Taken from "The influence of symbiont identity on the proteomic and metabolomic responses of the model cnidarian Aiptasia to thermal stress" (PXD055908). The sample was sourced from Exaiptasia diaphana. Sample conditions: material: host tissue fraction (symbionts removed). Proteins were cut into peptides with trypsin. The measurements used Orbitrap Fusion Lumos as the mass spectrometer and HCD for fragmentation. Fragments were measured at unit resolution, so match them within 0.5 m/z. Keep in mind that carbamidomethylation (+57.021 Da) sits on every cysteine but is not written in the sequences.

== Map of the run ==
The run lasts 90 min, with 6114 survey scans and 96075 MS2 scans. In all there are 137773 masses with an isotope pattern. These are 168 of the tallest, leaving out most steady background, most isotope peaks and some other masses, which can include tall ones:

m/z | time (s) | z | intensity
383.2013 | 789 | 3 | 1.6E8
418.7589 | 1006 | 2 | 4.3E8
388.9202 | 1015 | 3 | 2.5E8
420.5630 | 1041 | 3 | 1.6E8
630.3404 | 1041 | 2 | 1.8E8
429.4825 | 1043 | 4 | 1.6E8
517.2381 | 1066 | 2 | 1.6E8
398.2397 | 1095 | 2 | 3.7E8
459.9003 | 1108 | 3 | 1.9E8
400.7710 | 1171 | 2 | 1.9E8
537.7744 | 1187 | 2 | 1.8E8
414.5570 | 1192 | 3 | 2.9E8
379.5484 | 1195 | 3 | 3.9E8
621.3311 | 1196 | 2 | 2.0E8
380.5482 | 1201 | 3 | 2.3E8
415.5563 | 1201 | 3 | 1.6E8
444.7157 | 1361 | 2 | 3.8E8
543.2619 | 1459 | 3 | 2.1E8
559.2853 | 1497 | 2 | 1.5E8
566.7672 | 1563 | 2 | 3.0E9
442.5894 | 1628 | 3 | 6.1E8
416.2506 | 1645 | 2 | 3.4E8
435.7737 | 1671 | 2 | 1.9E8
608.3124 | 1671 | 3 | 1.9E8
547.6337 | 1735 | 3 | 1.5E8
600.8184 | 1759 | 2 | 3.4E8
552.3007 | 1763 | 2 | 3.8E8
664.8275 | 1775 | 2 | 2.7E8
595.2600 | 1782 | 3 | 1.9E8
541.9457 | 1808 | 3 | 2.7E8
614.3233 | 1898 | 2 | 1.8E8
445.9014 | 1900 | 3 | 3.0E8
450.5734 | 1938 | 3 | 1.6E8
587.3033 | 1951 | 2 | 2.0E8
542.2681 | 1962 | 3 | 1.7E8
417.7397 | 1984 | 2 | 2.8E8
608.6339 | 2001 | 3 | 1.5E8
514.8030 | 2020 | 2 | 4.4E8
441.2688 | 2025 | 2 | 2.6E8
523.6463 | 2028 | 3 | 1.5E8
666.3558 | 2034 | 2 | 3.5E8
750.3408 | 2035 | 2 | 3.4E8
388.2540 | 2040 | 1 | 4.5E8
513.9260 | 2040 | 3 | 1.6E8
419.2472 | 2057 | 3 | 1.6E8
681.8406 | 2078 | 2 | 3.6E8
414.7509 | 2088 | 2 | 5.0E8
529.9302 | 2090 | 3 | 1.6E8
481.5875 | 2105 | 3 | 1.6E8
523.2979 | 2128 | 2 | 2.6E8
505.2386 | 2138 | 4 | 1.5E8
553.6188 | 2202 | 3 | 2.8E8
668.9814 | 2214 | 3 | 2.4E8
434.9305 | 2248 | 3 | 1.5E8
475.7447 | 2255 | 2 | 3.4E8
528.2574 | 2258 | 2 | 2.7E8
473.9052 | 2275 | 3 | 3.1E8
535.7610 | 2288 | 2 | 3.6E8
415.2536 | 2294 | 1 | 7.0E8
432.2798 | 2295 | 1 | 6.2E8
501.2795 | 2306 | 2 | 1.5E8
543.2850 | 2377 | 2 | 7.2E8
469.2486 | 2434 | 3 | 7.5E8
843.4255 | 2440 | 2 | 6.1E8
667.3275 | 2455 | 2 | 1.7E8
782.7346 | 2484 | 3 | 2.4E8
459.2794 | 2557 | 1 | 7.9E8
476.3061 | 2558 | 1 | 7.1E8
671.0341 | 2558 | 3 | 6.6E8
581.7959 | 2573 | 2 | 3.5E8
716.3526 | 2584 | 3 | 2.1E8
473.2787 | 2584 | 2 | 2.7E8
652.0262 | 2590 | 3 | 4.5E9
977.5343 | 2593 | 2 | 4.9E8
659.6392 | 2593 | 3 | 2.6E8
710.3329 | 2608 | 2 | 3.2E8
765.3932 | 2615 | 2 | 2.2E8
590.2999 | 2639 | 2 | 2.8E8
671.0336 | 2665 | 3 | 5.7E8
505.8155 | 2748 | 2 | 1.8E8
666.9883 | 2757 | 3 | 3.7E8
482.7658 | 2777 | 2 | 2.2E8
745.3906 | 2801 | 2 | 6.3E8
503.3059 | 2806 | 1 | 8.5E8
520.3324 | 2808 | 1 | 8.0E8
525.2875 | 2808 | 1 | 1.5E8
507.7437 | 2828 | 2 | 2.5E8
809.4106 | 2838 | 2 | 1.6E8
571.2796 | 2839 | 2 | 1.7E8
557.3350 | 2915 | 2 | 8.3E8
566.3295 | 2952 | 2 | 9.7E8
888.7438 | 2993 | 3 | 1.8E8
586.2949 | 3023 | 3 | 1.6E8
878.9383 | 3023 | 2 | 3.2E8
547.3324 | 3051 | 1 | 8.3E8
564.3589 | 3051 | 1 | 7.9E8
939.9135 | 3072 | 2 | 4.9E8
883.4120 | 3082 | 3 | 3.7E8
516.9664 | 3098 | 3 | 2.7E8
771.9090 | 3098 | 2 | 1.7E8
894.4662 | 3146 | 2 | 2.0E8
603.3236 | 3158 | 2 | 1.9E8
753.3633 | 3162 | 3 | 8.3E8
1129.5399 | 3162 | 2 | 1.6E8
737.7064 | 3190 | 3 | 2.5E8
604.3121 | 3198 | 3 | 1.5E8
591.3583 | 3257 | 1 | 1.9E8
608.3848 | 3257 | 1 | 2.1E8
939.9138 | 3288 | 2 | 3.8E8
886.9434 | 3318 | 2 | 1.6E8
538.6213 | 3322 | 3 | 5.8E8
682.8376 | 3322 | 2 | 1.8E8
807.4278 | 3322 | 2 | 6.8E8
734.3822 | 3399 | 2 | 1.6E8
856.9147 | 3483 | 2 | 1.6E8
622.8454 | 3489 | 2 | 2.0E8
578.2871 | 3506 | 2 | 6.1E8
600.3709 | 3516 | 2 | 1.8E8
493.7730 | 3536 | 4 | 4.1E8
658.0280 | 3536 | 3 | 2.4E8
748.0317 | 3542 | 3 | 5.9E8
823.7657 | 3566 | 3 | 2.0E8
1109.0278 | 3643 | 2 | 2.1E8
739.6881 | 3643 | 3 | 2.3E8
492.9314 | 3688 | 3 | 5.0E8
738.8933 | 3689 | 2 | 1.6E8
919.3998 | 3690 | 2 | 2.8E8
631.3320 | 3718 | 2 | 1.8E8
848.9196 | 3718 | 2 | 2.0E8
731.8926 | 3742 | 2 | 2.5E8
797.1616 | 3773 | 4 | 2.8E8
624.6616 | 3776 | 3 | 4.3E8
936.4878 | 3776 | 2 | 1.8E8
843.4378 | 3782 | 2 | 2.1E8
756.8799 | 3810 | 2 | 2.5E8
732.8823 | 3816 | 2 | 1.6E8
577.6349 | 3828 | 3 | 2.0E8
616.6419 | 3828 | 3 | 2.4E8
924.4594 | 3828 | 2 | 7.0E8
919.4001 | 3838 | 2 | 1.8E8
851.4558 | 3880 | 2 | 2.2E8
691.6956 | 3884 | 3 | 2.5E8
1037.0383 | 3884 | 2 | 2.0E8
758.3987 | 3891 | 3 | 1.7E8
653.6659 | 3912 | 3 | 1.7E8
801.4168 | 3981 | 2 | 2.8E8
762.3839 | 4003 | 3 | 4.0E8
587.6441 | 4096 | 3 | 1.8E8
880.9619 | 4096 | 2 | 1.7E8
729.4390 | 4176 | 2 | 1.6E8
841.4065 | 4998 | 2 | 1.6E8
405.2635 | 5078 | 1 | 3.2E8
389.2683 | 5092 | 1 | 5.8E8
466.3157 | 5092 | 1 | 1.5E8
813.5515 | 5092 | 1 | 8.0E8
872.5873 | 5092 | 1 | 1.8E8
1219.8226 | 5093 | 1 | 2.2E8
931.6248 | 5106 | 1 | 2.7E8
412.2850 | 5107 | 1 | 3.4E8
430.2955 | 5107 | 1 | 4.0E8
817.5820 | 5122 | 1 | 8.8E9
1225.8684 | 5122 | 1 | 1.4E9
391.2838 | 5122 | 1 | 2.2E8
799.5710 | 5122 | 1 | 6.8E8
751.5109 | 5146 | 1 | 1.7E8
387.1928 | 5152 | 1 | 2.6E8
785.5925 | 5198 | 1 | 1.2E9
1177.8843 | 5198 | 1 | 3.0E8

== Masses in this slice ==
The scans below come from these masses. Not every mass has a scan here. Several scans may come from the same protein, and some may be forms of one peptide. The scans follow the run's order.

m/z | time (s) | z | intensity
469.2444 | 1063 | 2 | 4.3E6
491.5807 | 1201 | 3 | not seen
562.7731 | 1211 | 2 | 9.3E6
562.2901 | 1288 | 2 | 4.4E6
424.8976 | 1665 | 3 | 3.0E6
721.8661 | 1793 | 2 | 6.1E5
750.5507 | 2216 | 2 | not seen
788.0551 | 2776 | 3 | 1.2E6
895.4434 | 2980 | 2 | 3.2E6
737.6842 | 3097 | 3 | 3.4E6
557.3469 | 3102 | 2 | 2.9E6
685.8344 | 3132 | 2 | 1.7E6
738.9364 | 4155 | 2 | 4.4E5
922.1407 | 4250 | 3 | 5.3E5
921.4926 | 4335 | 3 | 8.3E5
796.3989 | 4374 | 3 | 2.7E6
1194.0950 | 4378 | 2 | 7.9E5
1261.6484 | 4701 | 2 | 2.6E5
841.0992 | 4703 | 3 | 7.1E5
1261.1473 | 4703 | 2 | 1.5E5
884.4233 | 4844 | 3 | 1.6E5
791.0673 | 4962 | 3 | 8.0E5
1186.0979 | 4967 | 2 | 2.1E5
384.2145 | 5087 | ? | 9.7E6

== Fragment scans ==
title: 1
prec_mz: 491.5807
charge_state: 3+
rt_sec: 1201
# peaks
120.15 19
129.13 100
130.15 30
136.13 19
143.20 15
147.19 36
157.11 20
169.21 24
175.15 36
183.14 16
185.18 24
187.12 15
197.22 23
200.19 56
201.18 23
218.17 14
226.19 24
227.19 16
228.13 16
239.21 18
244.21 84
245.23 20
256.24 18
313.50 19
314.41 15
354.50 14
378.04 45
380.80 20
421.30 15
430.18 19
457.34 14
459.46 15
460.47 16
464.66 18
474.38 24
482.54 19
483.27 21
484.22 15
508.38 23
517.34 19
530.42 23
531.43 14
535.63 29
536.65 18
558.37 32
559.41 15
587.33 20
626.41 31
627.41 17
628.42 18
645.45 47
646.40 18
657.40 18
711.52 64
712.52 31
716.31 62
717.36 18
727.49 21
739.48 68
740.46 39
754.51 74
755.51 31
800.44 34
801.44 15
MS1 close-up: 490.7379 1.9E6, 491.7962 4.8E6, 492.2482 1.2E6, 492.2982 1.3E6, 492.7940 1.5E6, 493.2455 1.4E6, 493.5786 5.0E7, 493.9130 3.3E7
Candidates: no reliable match

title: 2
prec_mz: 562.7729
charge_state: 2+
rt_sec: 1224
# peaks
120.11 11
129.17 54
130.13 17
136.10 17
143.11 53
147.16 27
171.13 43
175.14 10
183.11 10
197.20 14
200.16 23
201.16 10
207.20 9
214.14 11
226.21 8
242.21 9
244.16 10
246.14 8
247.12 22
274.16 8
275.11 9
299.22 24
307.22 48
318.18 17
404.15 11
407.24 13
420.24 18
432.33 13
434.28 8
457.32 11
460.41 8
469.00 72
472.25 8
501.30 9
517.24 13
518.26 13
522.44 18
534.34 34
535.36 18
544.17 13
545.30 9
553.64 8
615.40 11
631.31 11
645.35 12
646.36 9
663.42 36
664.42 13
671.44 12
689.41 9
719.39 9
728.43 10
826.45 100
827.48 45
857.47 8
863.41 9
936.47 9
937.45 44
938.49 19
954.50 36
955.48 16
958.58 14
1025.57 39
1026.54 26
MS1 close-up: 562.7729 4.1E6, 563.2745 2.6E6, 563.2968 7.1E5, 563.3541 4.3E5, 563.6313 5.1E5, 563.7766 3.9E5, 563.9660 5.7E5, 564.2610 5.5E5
Candidates: {"VAQYENLCK": "high, 99%"}
From: Histidine kinase/HSP90-like ATPase domain-containing protein (A0A913WZW4)
Annotation: y1-H2O 129.17, imm Y 136.10, a2 143.11, y1 147.16, b2 171.13, b3 299.22, y2 307.22, y3 420.24, a4 434.28, y4 534.34, y5-H2O 645.35, y5 663.42, y5 isotope 664.42, y6 826.45, y6 isotope 827.48, y7-H2O 936.47, y7-NH3 937.45, y7-NH3 isotope 938.49, y7 954.50, y7 isotope 955.48, y8 1025.57, y8 isotope 1026.54

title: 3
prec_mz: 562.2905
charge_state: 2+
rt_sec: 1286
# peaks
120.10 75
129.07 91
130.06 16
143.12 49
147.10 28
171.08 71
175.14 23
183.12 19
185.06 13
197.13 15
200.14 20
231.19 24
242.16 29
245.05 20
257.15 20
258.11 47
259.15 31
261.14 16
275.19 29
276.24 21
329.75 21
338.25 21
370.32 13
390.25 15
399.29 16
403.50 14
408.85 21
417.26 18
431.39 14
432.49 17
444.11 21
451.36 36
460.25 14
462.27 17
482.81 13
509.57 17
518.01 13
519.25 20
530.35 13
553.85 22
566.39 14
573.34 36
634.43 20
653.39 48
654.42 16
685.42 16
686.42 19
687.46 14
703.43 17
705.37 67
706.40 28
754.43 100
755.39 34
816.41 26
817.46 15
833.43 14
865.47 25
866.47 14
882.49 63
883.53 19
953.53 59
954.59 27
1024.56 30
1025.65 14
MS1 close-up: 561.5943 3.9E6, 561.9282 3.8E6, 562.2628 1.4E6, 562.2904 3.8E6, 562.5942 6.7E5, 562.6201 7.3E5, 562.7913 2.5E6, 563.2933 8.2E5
Candidates: {"VAAQTSDLYR": "high, 99%"}
From: BRO1 domain-containing protein (A0A913WPY4)
Annotation: a2 143.12, b2 171.08, y1 175.14, b3 242.16, y2 338.25, b4 370.32, y3 451.36, a6 530.35, y4 566.39, y5 653.39, y5 isotope 654.42, y6 754.43, y6 isotope 755.39, y7-NH3 865.47, y7-NH3 isotope 866.47, y7 882.49, y7 isotope 883.53, y8 953.53, y8 isotope 954.59, y9 1024.56, y9 isotope 1025.65

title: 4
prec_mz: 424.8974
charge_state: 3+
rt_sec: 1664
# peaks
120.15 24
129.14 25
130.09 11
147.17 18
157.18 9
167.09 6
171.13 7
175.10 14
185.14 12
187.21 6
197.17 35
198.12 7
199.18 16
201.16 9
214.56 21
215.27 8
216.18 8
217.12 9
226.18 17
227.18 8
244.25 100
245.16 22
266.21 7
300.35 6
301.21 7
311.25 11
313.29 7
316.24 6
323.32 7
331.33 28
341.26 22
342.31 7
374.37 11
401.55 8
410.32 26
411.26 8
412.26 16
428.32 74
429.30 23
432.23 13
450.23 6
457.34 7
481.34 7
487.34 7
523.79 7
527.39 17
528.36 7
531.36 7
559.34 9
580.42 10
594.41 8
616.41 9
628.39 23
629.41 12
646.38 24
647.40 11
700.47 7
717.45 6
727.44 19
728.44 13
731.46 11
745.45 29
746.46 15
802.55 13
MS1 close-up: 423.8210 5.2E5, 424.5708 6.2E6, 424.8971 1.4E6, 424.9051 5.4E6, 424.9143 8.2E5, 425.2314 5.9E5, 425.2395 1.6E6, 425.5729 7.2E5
Candidates: {"ILDEADEIAKR": "high, 99%"}
From: Cytochrome P450 (A0A913YU00)
Annotation: y1-H2O 157.18, y1 175.10, a2 199.18, y4^2+ 244.25, y3 374.37, b8^2+ 450.23, y4 487.34, y9^2+ 523.79, y10^2+ 580.42, y5 616.41, y6 731.46, y7 802.55

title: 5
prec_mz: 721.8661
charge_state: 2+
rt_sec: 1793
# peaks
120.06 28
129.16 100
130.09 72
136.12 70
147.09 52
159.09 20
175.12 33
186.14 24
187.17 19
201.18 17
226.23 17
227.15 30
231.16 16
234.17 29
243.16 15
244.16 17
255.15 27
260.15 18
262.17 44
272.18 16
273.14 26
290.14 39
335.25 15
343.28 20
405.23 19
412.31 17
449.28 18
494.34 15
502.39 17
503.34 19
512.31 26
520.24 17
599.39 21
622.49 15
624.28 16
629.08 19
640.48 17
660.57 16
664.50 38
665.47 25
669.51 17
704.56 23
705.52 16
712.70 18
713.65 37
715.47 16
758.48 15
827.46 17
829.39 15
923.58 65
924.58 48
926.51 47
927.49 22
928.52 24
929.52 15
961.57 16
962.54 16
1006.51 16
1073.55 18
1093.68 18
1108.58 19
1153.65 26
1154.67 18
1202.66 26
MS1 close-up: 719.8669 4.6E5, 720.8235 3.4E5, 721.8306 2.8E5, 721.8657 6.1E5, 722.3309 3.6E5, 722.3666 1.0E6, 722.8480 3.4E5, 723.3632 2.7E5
Candidates: {"DAYSGRPLTFTSK": "high, 99%"}
From: Cytochrome P450 (A0A913YU00)
Annotation: imm F 120.06, y1-H2O 129.16, imm Y 136.12, y1 147.09, a2 159.09, y2 234.17, y3 335.25, b5 494.34, y11^2+ 629.08, y12^2+ 664.50, precursor-H2O^2+ 712.70, b9 961.57, y9 1006.51, y10 1093.68, b10 1108.58

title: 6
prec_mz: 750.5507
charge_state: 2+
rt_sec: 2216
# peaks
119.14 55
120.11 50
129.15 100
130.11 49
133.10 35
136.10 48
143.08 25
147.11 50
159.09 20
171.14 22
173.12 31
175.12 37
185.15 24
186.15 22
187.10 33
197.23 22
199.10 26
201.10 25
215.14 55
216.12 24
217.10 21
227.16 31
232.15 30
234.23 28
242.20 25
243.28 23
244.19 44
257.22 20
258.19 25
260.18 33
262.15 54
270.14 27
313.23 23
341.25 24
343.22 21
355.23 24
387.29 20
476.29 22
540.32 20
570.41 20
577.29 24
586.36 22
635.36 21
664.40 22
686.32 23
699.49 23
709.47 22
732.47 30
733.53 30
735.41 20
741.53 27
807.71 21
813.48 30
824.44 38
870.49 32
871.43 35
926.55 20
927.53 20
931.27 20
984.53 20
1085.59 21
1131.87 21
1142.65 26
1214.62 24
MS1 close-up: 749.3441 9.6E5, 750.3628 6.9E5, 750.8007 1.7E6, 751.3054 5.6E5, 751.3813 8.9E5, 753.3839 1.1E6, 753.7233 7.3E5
Candidates: no reliable match

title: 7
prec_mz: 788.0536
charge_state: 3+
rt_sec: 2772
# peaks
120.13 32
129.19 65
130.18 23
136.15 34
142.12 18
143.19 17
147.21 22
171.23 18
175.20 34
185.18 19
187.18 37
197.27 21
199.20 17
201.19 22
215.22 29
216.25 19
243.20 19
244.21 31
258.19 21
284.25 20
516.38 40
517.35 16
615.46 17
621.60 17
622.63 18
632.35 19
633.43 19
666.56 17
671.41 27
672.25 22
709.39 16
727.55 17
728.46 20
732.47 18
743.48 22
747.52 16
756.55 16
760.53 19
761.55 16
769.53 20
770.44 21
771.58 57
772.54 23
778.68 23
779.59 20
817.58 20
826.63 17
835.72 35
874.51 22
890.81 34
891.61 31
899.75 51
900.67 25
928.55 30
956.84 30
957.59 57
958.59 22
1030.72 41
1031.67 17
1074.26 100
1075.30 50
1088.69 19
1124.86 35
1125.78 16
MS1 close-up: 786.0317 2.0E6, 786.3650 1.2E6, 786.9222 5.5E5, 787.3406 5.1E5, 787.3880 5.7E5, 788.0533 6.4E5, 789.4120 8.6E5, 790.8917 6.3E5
Candidates: {"LTSFDQQSIVYTSPYDQGRR with an M+1 precursor": "high, 98%"}
From: VWFA domain-containing protein (A0A913XX11)
Annotation: imm F 120.13, imm Y 136.15, y1 175.20, a2 187.18, b2-H2O 197.27, b2 215.22, b3-H2O 284.25, y4 516.38, y4 isotope 517.35, y11^2+ 671.41, y13^2+ 771.58, y14-H2O^2+ 826.63, y14^2+ 835.72, y7-NH3 874.51, y15^2+ 899.75, y17^2+ 1030.72, y18^2+ 1074.26, y19^2+ 1124.86

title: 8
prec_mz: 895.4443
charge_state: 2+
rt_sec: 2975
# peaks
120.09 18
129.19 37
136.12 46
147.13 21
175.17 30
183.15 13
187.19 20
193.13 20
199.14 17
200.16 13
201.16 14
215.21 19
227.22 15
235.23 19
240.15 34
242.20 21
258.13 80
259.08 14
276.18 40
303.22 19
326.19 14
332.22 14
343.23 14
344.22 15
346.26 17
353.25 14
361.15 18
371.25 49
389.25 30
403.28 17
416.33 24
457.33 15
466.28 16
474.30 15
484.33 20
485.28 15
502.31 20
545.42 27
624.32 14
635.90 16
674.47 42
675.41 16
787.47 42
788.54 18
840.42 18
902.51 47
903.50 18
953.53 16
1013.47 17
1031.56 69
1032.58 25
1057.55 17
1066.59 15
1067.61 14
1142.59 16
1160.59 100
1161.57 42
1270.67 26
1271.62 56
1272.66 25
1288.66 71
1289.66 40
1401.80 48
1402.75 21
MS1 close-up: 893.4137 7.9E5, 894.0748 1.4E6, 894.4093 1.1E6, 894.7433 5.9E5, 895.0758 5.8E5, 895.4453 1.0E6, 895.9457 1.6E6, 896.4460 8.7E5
Candidates: {"SSTLLQEEDIEEIQR": "high, 99%"}
From: EF-hand domain-containing protein (A0A913XJ22)
Annotation: a2 147.13, y1 or b2 175.17, b3-H2O 258.13, b3 276.18, y2 303.22, b4-H2O 371.25, b4 389.25, y3 416.33, a5 474.30, b5-H2O 484.33, b5 502.31, y4 545.42, y5 674.47, y5 isotope 675.41, y6 787.47, y6 isotope 788.54, y7 902.51, y7 isotope 903.50, y8 1031.56, y8 isotope 1032.58, y9-H2O 1142.59, y9 1160.59, y9 isotope 1161.57, y10-H2O 1270.67, y10-NH3 1271.62, y10-NH3 isotope 1272.66, y10 1288.66, y10 isotope 1289.66, y11 1401.80, y11 isotope 1402.75

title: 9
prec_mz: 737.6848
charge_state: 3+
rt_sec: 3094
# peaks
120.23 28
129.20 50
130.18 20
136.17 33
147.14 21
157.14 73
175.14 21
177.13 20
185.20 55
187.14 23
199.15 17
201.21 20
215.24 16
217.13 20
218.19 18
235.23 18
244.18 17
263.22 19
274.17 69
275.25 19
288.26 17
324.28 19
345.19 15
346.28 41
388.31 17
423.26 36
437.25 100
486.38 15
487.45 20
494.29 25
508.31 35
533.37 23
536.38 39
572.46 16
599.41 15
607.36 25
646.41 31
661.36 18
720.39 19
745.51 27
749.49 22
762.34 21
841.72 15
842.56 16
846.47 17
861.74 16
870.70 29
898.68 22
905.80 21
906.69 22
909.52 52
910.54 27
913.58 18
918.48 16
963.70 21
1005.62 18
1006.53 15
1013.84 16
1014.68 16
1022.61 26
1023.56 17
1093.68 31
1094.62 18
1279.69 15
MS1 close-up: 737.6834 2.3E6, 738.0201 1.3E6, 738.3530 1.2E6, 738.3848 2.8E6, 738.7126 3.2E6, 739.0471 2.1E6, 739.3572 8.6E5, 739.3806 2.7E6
Candidates: {"ALTDAGCENGEAICFDVLKK": "high, 99%"}
From: EF-hand domain-containing protein (A0A913XJ22)
Annotation: imm F 120.23, y1-H2O 129.20, y1 147.14, a2 157.14, b2 185.20, y4^2+ 244.18, y2 275.25, y3 388.31, b10-H2O^2+ 486.38, y4 487.45, y13^3+ 508.31, a7 661.36, y6 749.49, y13^2+ 762.34, y15^2+ 870.70, y7 909.52, y7 isotope 910.54, y17^2+ 963.70, y8-NH3 or y18-NH3^2+ 1005.62, y8 1022.61, y8 isotope 1023.56, y9 1093.68, y9 isotope 1094.62, y11 1279.69

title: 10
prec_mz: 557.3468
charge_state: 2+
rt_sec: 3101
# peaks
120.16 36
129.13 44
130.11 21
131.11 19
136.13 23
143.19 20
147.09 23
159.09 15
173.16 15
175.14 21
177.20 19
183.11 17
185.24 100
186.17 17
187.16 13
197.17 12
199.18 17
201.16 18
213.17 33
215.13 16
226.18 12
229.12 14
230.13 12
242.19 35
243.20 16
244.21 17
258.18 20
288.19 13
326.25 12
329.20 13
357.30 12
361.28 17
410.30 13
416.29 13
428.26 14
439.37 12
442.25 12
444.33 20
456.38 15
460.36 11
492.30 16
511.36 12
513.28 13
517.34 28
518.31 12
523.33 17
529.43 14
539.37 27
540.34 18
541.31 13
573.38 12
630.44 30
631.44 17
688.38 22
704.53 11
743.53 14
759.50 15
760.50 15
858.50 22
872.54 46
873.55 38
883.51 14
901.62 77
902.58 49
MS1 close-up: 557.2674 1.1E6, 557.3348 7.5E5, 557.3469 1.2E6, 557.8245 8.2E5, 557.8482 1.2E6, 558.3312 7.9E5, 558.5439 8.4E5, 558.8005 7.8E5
Candidates: {"VIGTLLGVVDK": "high, 99%"}
From: Eukaryotic translation initiation factor 3 subunit F (A0A913XT91)
Annotation: y1-H2O 129.13, y1 147.09, a2 185.24, b2 213.17, a3 242.19, y2-H2O 244.21, y3 361.28, y4 460.36, y5 517.34, y5 isotope 518.31, y6 630.44, y7 743.53, y9-H2O 883.51, y9 901.62, y9 isotope 902.58

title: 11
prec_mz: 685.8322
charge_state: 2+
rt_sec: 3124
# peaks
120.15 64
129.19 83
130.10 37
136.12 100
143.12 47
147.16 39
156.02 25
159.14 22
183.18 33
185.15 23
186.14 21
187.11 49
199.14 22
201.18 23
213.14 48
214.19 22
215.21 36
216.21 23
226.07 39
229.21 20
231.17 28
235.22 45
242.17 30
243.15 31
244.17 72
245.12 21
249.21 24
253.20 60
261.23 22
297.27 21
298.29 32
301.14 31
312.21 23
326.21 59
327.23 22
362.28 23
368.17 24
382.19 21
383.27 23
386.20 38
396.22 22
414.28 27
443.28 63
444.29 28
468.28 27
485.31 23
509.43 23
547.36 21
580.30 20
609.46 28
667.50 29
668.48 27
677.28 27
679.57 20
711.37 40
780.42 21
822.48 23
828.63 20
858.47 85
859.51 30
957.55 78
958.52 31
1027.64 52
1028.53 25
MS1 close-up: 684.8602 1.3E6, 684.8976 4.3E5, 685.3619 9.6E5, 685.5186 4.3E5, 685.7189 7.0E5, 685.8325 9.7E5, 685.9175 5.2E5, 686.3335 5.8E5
Candidates: {"GGEGLVFSDFTNK": "high, 99%"}
From: Cytochrome P450 (A0A913YU00)
Annotation: imm F 120.15, y1-H2O 129.19, y1 147.16, b3-H2O 226.07, y2-H2O 243.15, b3 244.17, y2 261.23, b4 301.14, y3 362.28, b5-H2O 396.22, b5 414.28, a6 485.31, y4 509.43, y6 711.37, y7 858.47, y7 isotope 859.51, y8 957.55, y8 isotope 958.52

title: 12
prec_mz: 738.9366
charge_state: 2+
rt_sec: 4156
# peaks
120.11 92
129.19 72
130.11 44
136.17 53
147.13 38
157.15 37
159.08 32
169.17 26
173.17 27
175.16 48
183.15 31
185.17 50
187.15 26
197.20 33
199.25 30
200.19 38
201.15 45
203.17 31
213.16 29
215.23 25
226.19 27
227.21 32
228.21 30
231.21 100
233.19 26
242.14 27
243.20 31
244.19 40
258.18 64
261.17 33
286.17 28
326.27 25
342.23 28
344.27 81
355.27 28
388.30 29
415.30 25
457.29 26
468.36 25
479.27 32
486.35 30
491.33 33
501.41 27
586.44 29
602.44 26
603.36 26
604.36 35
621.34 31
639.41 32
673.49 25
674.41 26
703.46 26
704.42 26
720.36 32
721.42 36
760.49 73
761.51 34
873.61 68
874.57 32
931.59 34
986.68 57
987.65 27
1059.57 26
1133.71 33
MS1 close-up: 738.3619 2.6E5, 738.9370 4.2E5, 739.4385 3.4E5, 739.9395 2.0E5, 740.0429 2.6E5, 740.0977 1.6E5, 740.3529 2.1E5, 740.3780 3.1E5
Candidates: {"TELFLISATLLQK": "high, 99%"}
From: Cytochrome P450 (A0A913YU00)
Annotation: imm F 120.11, y1-H2O 129.19, y1 147.13, a2 203.17, b2-H2O 213.16, b2 231.21, b3-H2O 326.27, b3 344.27, y3 388.30, b4 491.33, y4 501.41, b5-H2O 586.44, y5 602.44, b5 604.36, y6 673.49, y7 760.49, y7 isotope 761.51, y8 873.61, y8 isotope 874.57, y9 986.68, y9 isotope 987.65, y10 1133.71

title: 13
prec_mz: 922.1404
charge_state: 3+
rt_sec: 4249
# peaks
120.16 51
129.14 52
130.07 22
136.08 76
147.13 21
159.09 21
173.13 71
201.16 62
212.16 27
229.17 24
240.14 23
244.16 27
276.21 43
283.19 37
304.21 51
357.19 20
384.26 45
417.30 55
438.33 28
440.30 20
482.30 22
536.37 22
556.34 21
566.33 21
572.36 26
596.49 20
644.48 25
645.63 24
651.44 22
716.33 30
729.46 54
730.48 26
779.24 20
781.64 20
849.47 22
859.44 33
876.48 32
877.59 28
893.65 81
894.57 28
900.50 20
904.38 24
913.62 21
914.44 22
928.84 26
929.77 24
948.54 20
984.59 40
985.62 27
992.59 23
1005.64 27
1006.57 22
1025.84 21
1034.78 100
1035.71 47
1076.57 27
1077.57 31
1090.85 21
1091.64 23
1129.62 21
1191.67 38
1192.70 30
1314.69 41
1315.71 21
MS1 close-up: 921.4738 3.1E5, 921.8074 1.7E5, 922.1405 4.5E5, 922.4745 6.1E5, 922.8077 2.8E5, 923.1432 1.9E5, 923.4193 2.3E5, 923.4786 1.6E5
Candidates: {"TVYGYLPNAPGVDLIDAEFPLEKDK": "high, 99%"}
From: VWFA domain-containing protein (A0A913XX11)
Annotation: imm F 120.16, y1-H2O 129.14, imm Y 136.08, y1 147.13, a2 173.13, b2 201.16, y2-H2O 244.16, a5 556.34, b5-H2O 566.33, y6 729.46, y6 isotope 730.48, y7 876.48, y16^2+ 893.65, y17^2+ 928.84, y8 1005.64, y19^2+ 1034.78, y9 or b10 1076.57, y10 1191.67, y10 isotope 1192.70

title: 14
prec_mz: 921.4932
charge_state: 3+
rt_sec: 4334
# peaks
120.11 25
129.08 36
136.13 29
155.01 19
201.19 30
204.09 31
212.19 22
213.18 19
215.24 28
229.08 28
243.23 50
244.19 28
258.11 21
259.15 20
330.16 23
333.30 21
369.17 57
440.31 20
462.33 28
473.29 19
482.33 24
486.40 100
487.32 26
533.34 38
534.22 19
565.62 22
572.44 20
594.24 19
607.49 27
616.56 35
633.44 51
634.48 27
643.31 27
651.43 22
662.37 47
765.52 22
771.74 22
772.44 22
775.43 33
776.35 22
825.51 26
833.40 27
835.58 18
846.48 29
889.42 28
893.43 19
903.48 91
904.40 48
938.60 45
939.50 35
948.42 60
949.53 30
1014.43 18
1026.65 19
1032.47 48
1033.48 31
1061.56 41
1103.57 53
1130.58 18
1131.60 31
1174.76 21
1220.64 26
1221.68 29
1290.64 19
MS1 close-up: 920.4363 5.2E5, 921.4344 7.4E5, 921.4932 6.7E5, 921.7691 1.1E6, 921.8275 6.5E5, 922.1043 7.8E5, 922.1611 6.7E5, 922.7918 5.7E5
Candidates: {"LKTVYGYLPNAPGVDLIDAEFPLEK": "fairly high, 90%"}
From: VWFA domain-containing protein (A0A913XX11)
Annotation: imm F 120.11, y1-H2O 129.08, imm Y 136.13, y2-H2O 258.11, y4 486.40, y4 isotope 487.32, y5 633.44, y5 isotope 634.48, b6 662.37, b7 825.51, y7 833.40, b8 938.60, y8 948.42, y8 isotope 949.53, y9 1061.56, b21-NH3^2+ or b21-H2O^2+ 1130.58, b10-H2O 1131.60, y10 1174.76, b11 1220.64

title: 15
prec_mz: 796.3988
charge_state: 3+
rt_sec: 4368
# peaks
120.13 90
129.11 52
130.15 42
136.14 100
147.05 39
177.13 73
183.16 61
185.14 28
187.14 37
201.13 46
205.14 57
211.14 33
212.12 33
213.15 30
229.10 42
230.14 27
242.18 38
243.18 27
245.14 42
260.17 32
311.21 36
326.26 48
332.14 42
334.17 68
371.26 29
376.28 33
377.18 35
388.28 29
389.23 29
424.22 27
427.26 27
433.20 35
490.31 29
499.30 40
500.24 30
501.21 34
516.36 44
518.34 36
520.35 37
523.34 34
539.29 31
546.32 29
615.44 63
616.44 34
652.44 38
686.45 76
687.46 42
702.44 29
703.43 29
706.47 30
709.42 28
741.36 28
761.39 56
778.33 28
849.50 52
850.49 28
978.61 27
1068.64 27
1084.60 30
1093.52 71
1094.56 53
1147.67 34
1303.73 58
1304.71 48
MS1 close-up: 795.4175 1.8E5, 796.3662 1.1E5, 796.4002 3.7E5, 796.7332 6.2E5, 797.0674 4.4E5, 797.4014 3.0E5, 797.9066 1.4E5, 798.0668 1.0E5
Candidates: {"GFEVLYM[Oxidation]VEPIDEYAVQQLK": "high, 99%"}
From: Histidine kinase/HSP90-like ATPase domain-containing protein (A0A913WZW4)
Annotation: imm F 120.13, y1-H2O 129.11, imm Y 136.14, y1 147.05, a2 177.13, b2-H2O 187.14, b2 205.14, y2-H2O 242.18, y2 260.17, b3 334.17, y3-NH3 371.26, y3 388.28, b4 433.20, y4 516.36, b5 546.32, y5 615.44, y5 isotope 616.44, y11^2+ 652.44, y6 686.45, y6 isotope 687.46, b6 709.42, y7 849.50, y7 isotope 850.49, y8 978.61, b9 1084.60, y9 1093.52, y9 isotope 1094.56, y11 1303.73, y11 isotope 1304.71

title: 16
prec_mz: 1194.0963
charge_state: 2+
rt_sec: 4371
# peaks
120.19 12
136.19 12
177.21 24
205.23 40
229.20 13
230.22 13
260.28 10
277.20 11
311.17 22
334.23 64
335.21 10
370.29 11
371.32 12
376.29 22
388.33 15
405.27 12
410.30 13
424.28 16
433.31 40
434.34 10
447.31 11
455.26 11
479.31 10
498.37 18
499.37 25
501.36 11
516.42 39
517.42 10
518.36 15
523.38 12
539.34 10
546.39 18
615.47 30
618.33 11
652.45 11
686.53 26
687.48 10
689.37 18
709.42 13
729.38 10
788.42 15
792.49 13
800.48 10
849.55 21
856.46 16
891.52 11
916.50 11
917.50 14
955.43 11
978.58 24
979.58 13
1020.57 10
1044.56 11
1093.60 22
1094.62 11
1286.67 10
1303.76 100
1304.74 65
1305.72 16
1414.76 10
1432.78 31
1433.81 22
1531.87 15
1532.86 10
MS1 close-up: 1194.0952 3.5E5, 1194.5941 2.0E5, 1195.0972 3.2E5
Same neutral mass as scan 15, in a different charge state and at about the same time. The peaks in common include that scan's y4, y5, y6, y7, y8, y9, y11 and y11^2+.
Candidates: {"GFEVLYM[Oxidation]VEPIDEYAVQQLK": "high, 99%"}
From: Histidine kinase/HSP90-like ATPase domain-containing protein (A0A913WZW4)
Annotation: imm F 120.19, imm Y 136.19, a2 177.21, b2 205.23, y2 260.28, b3 334.23, y3-H2O 370.29, y3-NH3 371.32, y3 388.33, a4 405.27, b4 433.31, b4 isotope 434.34, y4-H2O 498.37, y4-NH3 499.37, y4 516.42, y4 isotope 517.42, a5 518.36, b5 546.39, y5 615.47, y11^2+ 652.45, y6 686.53, y6 isotope 687.48, b6 709.42, y7 849.55, b7 856.46, b8 955.43, y8 978.58, y8 isotope 979.58, y9 1093.60, y9 isotope 1094.62, y11 1303.76, y11 isotope 1304.74, y12-H2O 1414.76, y12 1432.78, y12 isotope 1433.81, y13 1531.87, y13 isotope 1532.86

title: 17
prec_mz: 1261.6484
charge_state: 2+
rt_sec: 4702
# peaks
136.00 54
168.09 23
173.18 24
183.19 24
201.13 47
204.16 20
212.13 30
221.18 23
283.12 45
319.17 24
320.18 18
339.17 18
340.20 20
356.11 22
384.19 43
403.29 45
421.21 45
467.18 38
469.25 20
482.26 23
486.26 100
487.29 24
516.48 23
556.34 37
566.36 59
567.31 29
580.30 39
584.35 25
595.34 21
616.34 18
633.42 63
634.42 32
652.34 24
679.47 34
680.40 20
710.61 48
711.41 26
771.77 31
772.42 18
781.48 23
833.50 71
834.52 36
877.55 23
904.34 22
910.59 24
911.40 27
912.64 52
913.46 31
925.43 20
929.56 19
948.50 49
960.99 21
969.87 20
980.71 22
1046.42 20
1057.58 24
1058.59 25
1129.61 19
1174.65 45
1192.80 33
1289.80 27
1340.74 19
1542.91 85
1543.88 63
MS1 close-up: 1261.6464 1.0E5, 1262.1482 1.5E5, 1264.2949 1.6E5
Candidates: {"TVYGYLPNAPGVDLIDAEFPLEK with an M+1 precursor": "high, 98%"}
From: VWFA domain-containing protein (A0A913XX11)
Annotation: imm Y 136.00, a2 173.18, b2-H2O 183.19, b2 201.13, b4-H2O 403.29, b4 421.21, y4-NH3 469.25, y4 486.26, y4 isotope 487.29, a5 556.34, b5-H2O 566.36, b5-H2O isotope 567.31, b5 584.35, y5-NH3 616.34, y5 633.42, y5 isotope 634.42, y7 833.50, y7 isotope 834.52, y8 948.50, y18^2+ 969.87, b10-H2O 1058.59, y10 1174.65, y11 1289.80, y14 1542.91, y14 isotope 1543.88

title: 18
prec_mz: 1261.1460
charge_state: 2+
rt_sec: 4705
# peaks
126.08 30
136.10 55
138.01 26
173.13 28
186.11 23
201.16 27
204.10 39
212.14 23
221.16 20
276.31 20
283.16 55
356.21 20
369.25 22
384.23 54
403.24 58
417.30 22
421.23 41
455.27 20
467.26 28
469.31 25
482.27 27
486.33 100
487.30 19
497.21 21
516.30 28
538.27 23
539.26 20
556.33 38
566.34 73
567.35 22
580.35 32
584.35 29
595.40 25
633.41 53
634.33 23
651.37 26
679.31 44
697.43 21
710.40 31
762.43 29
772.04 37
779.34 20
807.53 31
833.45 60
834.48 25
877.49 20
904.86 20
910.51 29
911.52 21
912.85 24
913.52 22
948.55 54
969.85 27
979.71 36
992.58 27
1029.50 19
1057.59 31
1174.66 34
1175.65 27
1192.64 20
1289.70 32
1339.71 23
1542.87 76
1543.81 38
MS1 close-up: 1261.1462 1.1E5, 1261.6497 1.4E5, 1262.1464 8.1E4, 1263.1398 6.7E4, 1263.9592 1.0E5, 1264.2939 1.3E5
Against scan 14, the neutral mass is about 241.18 Da lighter. The peaks in common include that scan's y4, y5, y7, y8 and y10. Shifted by that mass: that scan's b6 to 421.23 (b4 here), b7 to 584.35 (b5 here), b8 to 697.43 (b6 here), b11 to 979.71 (b9 here).
Candidates: {"TVYGYLPNAPGVDLIDAEFPLEK": "high, 99%"}
From: VWFA domain-containing protein (A0A913XX11)
Annotation: imm Y 136.10, a2 173.13, b2 201.16, y2 276.31, b4-H2O 403.24, b4 421.23, y4-NH3 469.31, y4 486.33, y4 isotope 487.30, a5 556.33, b5-H2O 566.34, b5-H2O isotope 567.35, b5 584.35, y5 633.41, y5 isotope 634.33, b6-H2O 679.31, b6 697.43, y6 762.43, y14^2+ 772.04, y15^2+ 807.53, y7 833.45, y7 isotope 834.48, y8 948.55, y18^2+ 969.85, b9 979.71, y10 1174.66, y10 isotope 1175.65, y11 1289.70, y14 1542.87, y14 isotope 1543.81

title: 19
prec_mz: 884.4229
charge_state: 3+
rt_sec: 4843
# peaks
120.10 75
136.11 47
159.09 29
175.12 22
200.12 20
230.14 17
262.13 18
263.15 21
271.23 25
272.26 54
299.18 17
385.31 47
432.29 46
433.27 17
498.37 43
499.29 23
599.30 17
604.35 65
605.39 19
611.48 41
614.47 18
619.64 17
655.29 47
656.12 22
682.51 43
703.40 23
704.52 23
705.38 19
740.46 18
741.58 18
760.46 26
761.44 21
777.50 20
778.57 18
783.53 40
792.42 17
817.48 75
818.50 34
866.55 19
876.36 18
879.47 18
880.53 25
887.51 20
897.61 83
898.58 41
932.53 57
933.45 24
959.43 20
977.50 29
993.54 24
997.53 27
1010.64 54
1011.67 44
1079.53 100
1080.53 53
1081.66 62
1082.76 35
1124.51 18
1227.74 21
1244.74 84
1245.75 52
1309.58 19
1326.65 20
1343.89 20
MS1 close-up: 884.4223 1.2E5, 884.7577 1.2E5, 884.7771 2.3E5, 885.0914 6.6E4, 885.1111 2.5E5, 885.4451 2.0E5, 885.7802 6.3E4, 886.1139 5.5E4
Candidates: {"AQALDVDGNLVDDFVFDGGVGDLGSR": "high, 99%"}
From: L-2-hydroxyglutarate dehydrogenase, mitochondrial (A0A913Y0A3)
Annotation: imm F 120.10, y1 175.12, b2 200.12, y2 262.13, b3 271.23, y4 432.29, y4 isotope 433.27, y6 604.35, y6 isotope 605.39, y7 703.40, y8 760.46, y9 817.48, y9 isotope 818.50, y10 932.53, y10 isotope 933.45, b10 997.53, y11 1079.53, y11 isotope 1080.53, b13-NH3 1309.58, b13 1326.65

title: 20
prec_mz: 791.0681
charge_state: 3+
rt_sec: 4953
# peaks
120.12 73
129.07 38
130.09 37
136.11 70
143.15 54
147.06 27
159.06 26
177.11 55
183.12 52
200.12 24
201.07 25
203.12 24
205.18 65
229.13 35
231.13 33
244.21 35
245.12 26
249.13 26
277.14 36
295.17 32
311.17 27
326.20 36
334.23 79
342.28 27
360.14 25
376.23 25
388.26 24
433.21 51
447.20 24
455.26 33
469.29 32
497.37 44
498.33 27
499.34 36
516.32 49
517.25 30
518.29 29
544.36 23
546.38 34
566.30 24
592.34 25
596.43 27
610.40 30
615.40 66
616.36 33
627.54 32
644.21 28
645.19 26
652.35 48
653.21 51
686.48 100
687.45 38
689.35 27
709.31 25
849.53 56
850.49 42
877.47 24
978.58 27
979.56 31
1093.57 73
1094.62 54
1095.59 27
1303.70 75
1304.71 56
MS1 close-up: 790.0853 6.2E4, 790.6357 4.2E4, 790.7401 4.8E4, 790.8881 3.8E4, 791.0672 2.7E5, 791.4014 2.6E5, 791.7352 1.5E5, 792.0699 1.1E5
Against scan 15, the neutral mass is about 15.99 Da lighter. Shared peaks include that scan's y4, y5, y6, y7, y8, y9, y11 and y11^2+.
Candidates: {"GFEVLYMVEPIDEYAVQQLK": "high, 99%"}
From: Histidine kinase/HSP90-like ATPase domain-containing protein (A0A913WZW4)
Annotation: imm F 120.12, imm Y 136.11, y1 147.06, a2 177.11, b2 205.18, b3 334.23, y3 388.26, b4 433.21, y4 516.32, b5 546.38, y5 615.40, y5 isotope 616.36, y11^2+ 652.35, y6 686.48, y6 isotope 687.45, b6 709.31, y7 849.53, y8 978.58, y9 1093.57, y9 isotope 1094.62, y11 1303.70, y11 isotope 1304.71

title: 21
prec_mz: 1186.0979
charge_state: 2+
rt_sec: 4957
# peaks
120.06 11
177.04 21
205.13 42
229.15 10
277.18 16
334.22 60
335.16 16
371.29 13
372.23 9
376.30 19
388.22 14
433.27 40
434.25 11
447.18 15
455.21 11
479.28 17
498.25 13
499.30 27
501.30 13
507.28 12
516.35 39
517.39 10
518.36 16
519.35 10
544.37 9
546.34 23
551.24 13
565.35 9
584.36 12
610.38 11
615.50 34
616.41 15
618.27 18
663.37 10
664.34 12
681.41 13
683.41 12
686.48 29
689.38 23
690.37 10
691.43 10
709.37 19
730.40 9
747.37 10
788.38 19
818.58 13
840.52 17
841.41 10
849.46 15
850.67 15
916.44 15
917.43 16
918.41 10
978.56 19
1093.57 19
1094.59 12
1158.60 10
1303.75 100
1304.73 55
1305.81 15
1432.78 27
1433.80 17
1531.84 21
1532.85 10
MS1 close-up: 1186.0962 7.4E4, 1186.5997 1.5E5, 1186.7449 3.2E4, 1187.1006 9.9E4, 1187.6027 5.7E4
The same neutral mass as scan 20, in a different charge state and at about the same time. Shared peaks include scan 20's y3, y4, y5, y6, y7, y8, y9 and y11.
Candidates: {"GFEVLYMVEPIDEYAVQQLK": "high, 99%"}
From: Histidine kinase/HSP90-like ATPase domain-containing protein (A0A913WZW4)
Annotation: imm F 120.06, b2 205.13, b3 334.22, y3-NH3 371.29, y3 388.22, b4 433.27, b4 isotope 434.25, y4-H2O 498.25, y4-NH3 499.30, y4 516.35, y4 isotope 517.39, a5 518.36, b5 546.34, y5 615.50, y5 isotope 616.41, a6 681.41, y6 686.48, b6-H2O 691.43, b6 709.37, b7 840.52, b7 isotope 841.41, y7 849.46, y8 978.56, y9 1093.57, y9 isotope 1094.59, y11 1303.75, y11 isotope 1304.73, y12 1432.78, y12 isotope 1433.80, y13 1531.84, y13 isotope 1532.85

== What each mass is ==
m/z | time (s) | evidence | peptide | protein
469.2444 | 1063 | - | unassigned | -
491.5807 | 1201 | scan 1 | unassigned | -
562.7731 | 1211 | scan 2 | VAQYENLCK | Histidine kinase/HSP90-like ATPase domain-containing protein (A0A913WZW4)
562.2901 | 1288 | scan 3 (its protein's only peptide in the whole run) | VAAQTSDLYR | BRO1 domain-containing protein (A0A913WPY4) (rests on one peptide)
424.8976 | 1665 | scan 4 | ILDEADEIAKR | Cytochrome P450 (A0A913YU00)
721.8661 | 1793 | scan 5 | DAYSGRPLTFTSK | Cytochrome P450 (A0A913YU00)
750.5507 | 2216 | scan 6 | unassigned | -
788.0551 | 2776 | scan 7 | LTSFDQQSIVYTSPYDQGRR with an M+1 precursor | VWFA domain-containing protein (A0A913XX11)
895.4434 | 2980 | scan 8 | SSTLLQEEDIEEIQR | EF-hand domain-containing protein (A0A913XJ22)
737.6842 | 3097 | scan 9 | ALTDAGCENGEAICFDVLKK | EF-hand domain-containing protein (A0A913XJ22)
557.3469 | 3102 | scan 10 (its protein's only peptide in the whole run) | VIGTLLGVVDK | Eukaryotic translation initiation factor 3 subunit F (A0A913XT91) (rests on one peptide)
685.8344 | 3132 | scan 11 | GGEGLVFSDFTNK | Cytochrome P450 (A0A913YU00)
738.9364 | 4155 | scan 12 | TELFLISATLLQK | Cytochrome P450 (A0A913YU00)
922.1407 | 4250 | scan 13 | TVYGYLPNAPGVDLIDAEFPLEKDK | VWFA domain-containing protein (A0A913XX11)
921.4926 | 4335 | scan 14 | LKTVYGYLPNAPGVDLIDAEFPLEK | VWFA domain-containing protein (A0A913XX11)
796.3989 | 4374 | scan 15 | GFEVLYM[Oxidation]VEPIDEYAVQQLK | Histidine kinase/HSP90-like ATPase domain-containing protein (A0A913WZW4)
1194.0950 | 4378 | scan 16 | GFEVLYM[Oxidation]VEPIDEYAVQQLK | Histidine kinase/HSP90-like ATPase domain-containing protein (A0A913WZW4)
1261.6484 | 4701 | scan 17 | TVYGYLPNAPGVDLIDAEFPLEK with an M+1 precursor | VWFA domain-containing protein (A0A913XX11)
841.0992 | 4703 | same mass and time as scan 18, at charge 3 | TVYGYLPNAPGVDLIDAEFPLEK | VWFA domain-containing protein (A0A913XX11)
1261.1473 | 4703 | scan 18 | TVYGYLPNAPGVDLIDAEFPLEK | VWFA domain-containing protein (A0A913XX11)
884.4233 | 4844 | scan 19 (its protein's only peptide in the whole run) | AQALDVDGNLVDDFVFDGGVGDLGSR | L-2-hydroxyglutarate dehydrogenase, mitochondrial (A0A913Y0A3) (rests on one peptide)
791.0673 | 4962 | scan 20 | GFEVLYMVEPIDEYAVQQLK | Histidine kinase/HSP90-like ATPase domain-containing protein (A0A913WZW4)
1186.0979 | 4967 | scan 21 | GFEVLYMVEPIDEYAVQQLK | Histidine kinase/HSP90-like ATPase domain-containing protein (A0A913WZW4)
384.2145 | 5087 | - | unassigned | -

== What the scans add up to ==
- Scans 2, 15, 16, 20 and 21: 2 peptides of Histidine kinase/HSP90-like ATPase domain-containing protein (A0A913WZW4). These scans cover residues 507-526 and 557-565 of its 726 residues.
- Scans 4, 5, 11 and 12: 4 peptides of Cytochrome P450 (A0A913YU00). These scans cover residues 97-109, 114-126, 149-159 and 451-463 of its 498 residues.
- Scans 7, 13, 14, 17 and 18: 4 peptides of VWFA domain-containing protein (A0A913XX11). These scans cover residues 530-556 and 741-760 of its 1071 residues.
- Scans 8 and 9: 2 peptides of EF-hand domain-containing protein (A0A913XJ22). These scans cover residues 5-19 and 157-176 of its 193 residues.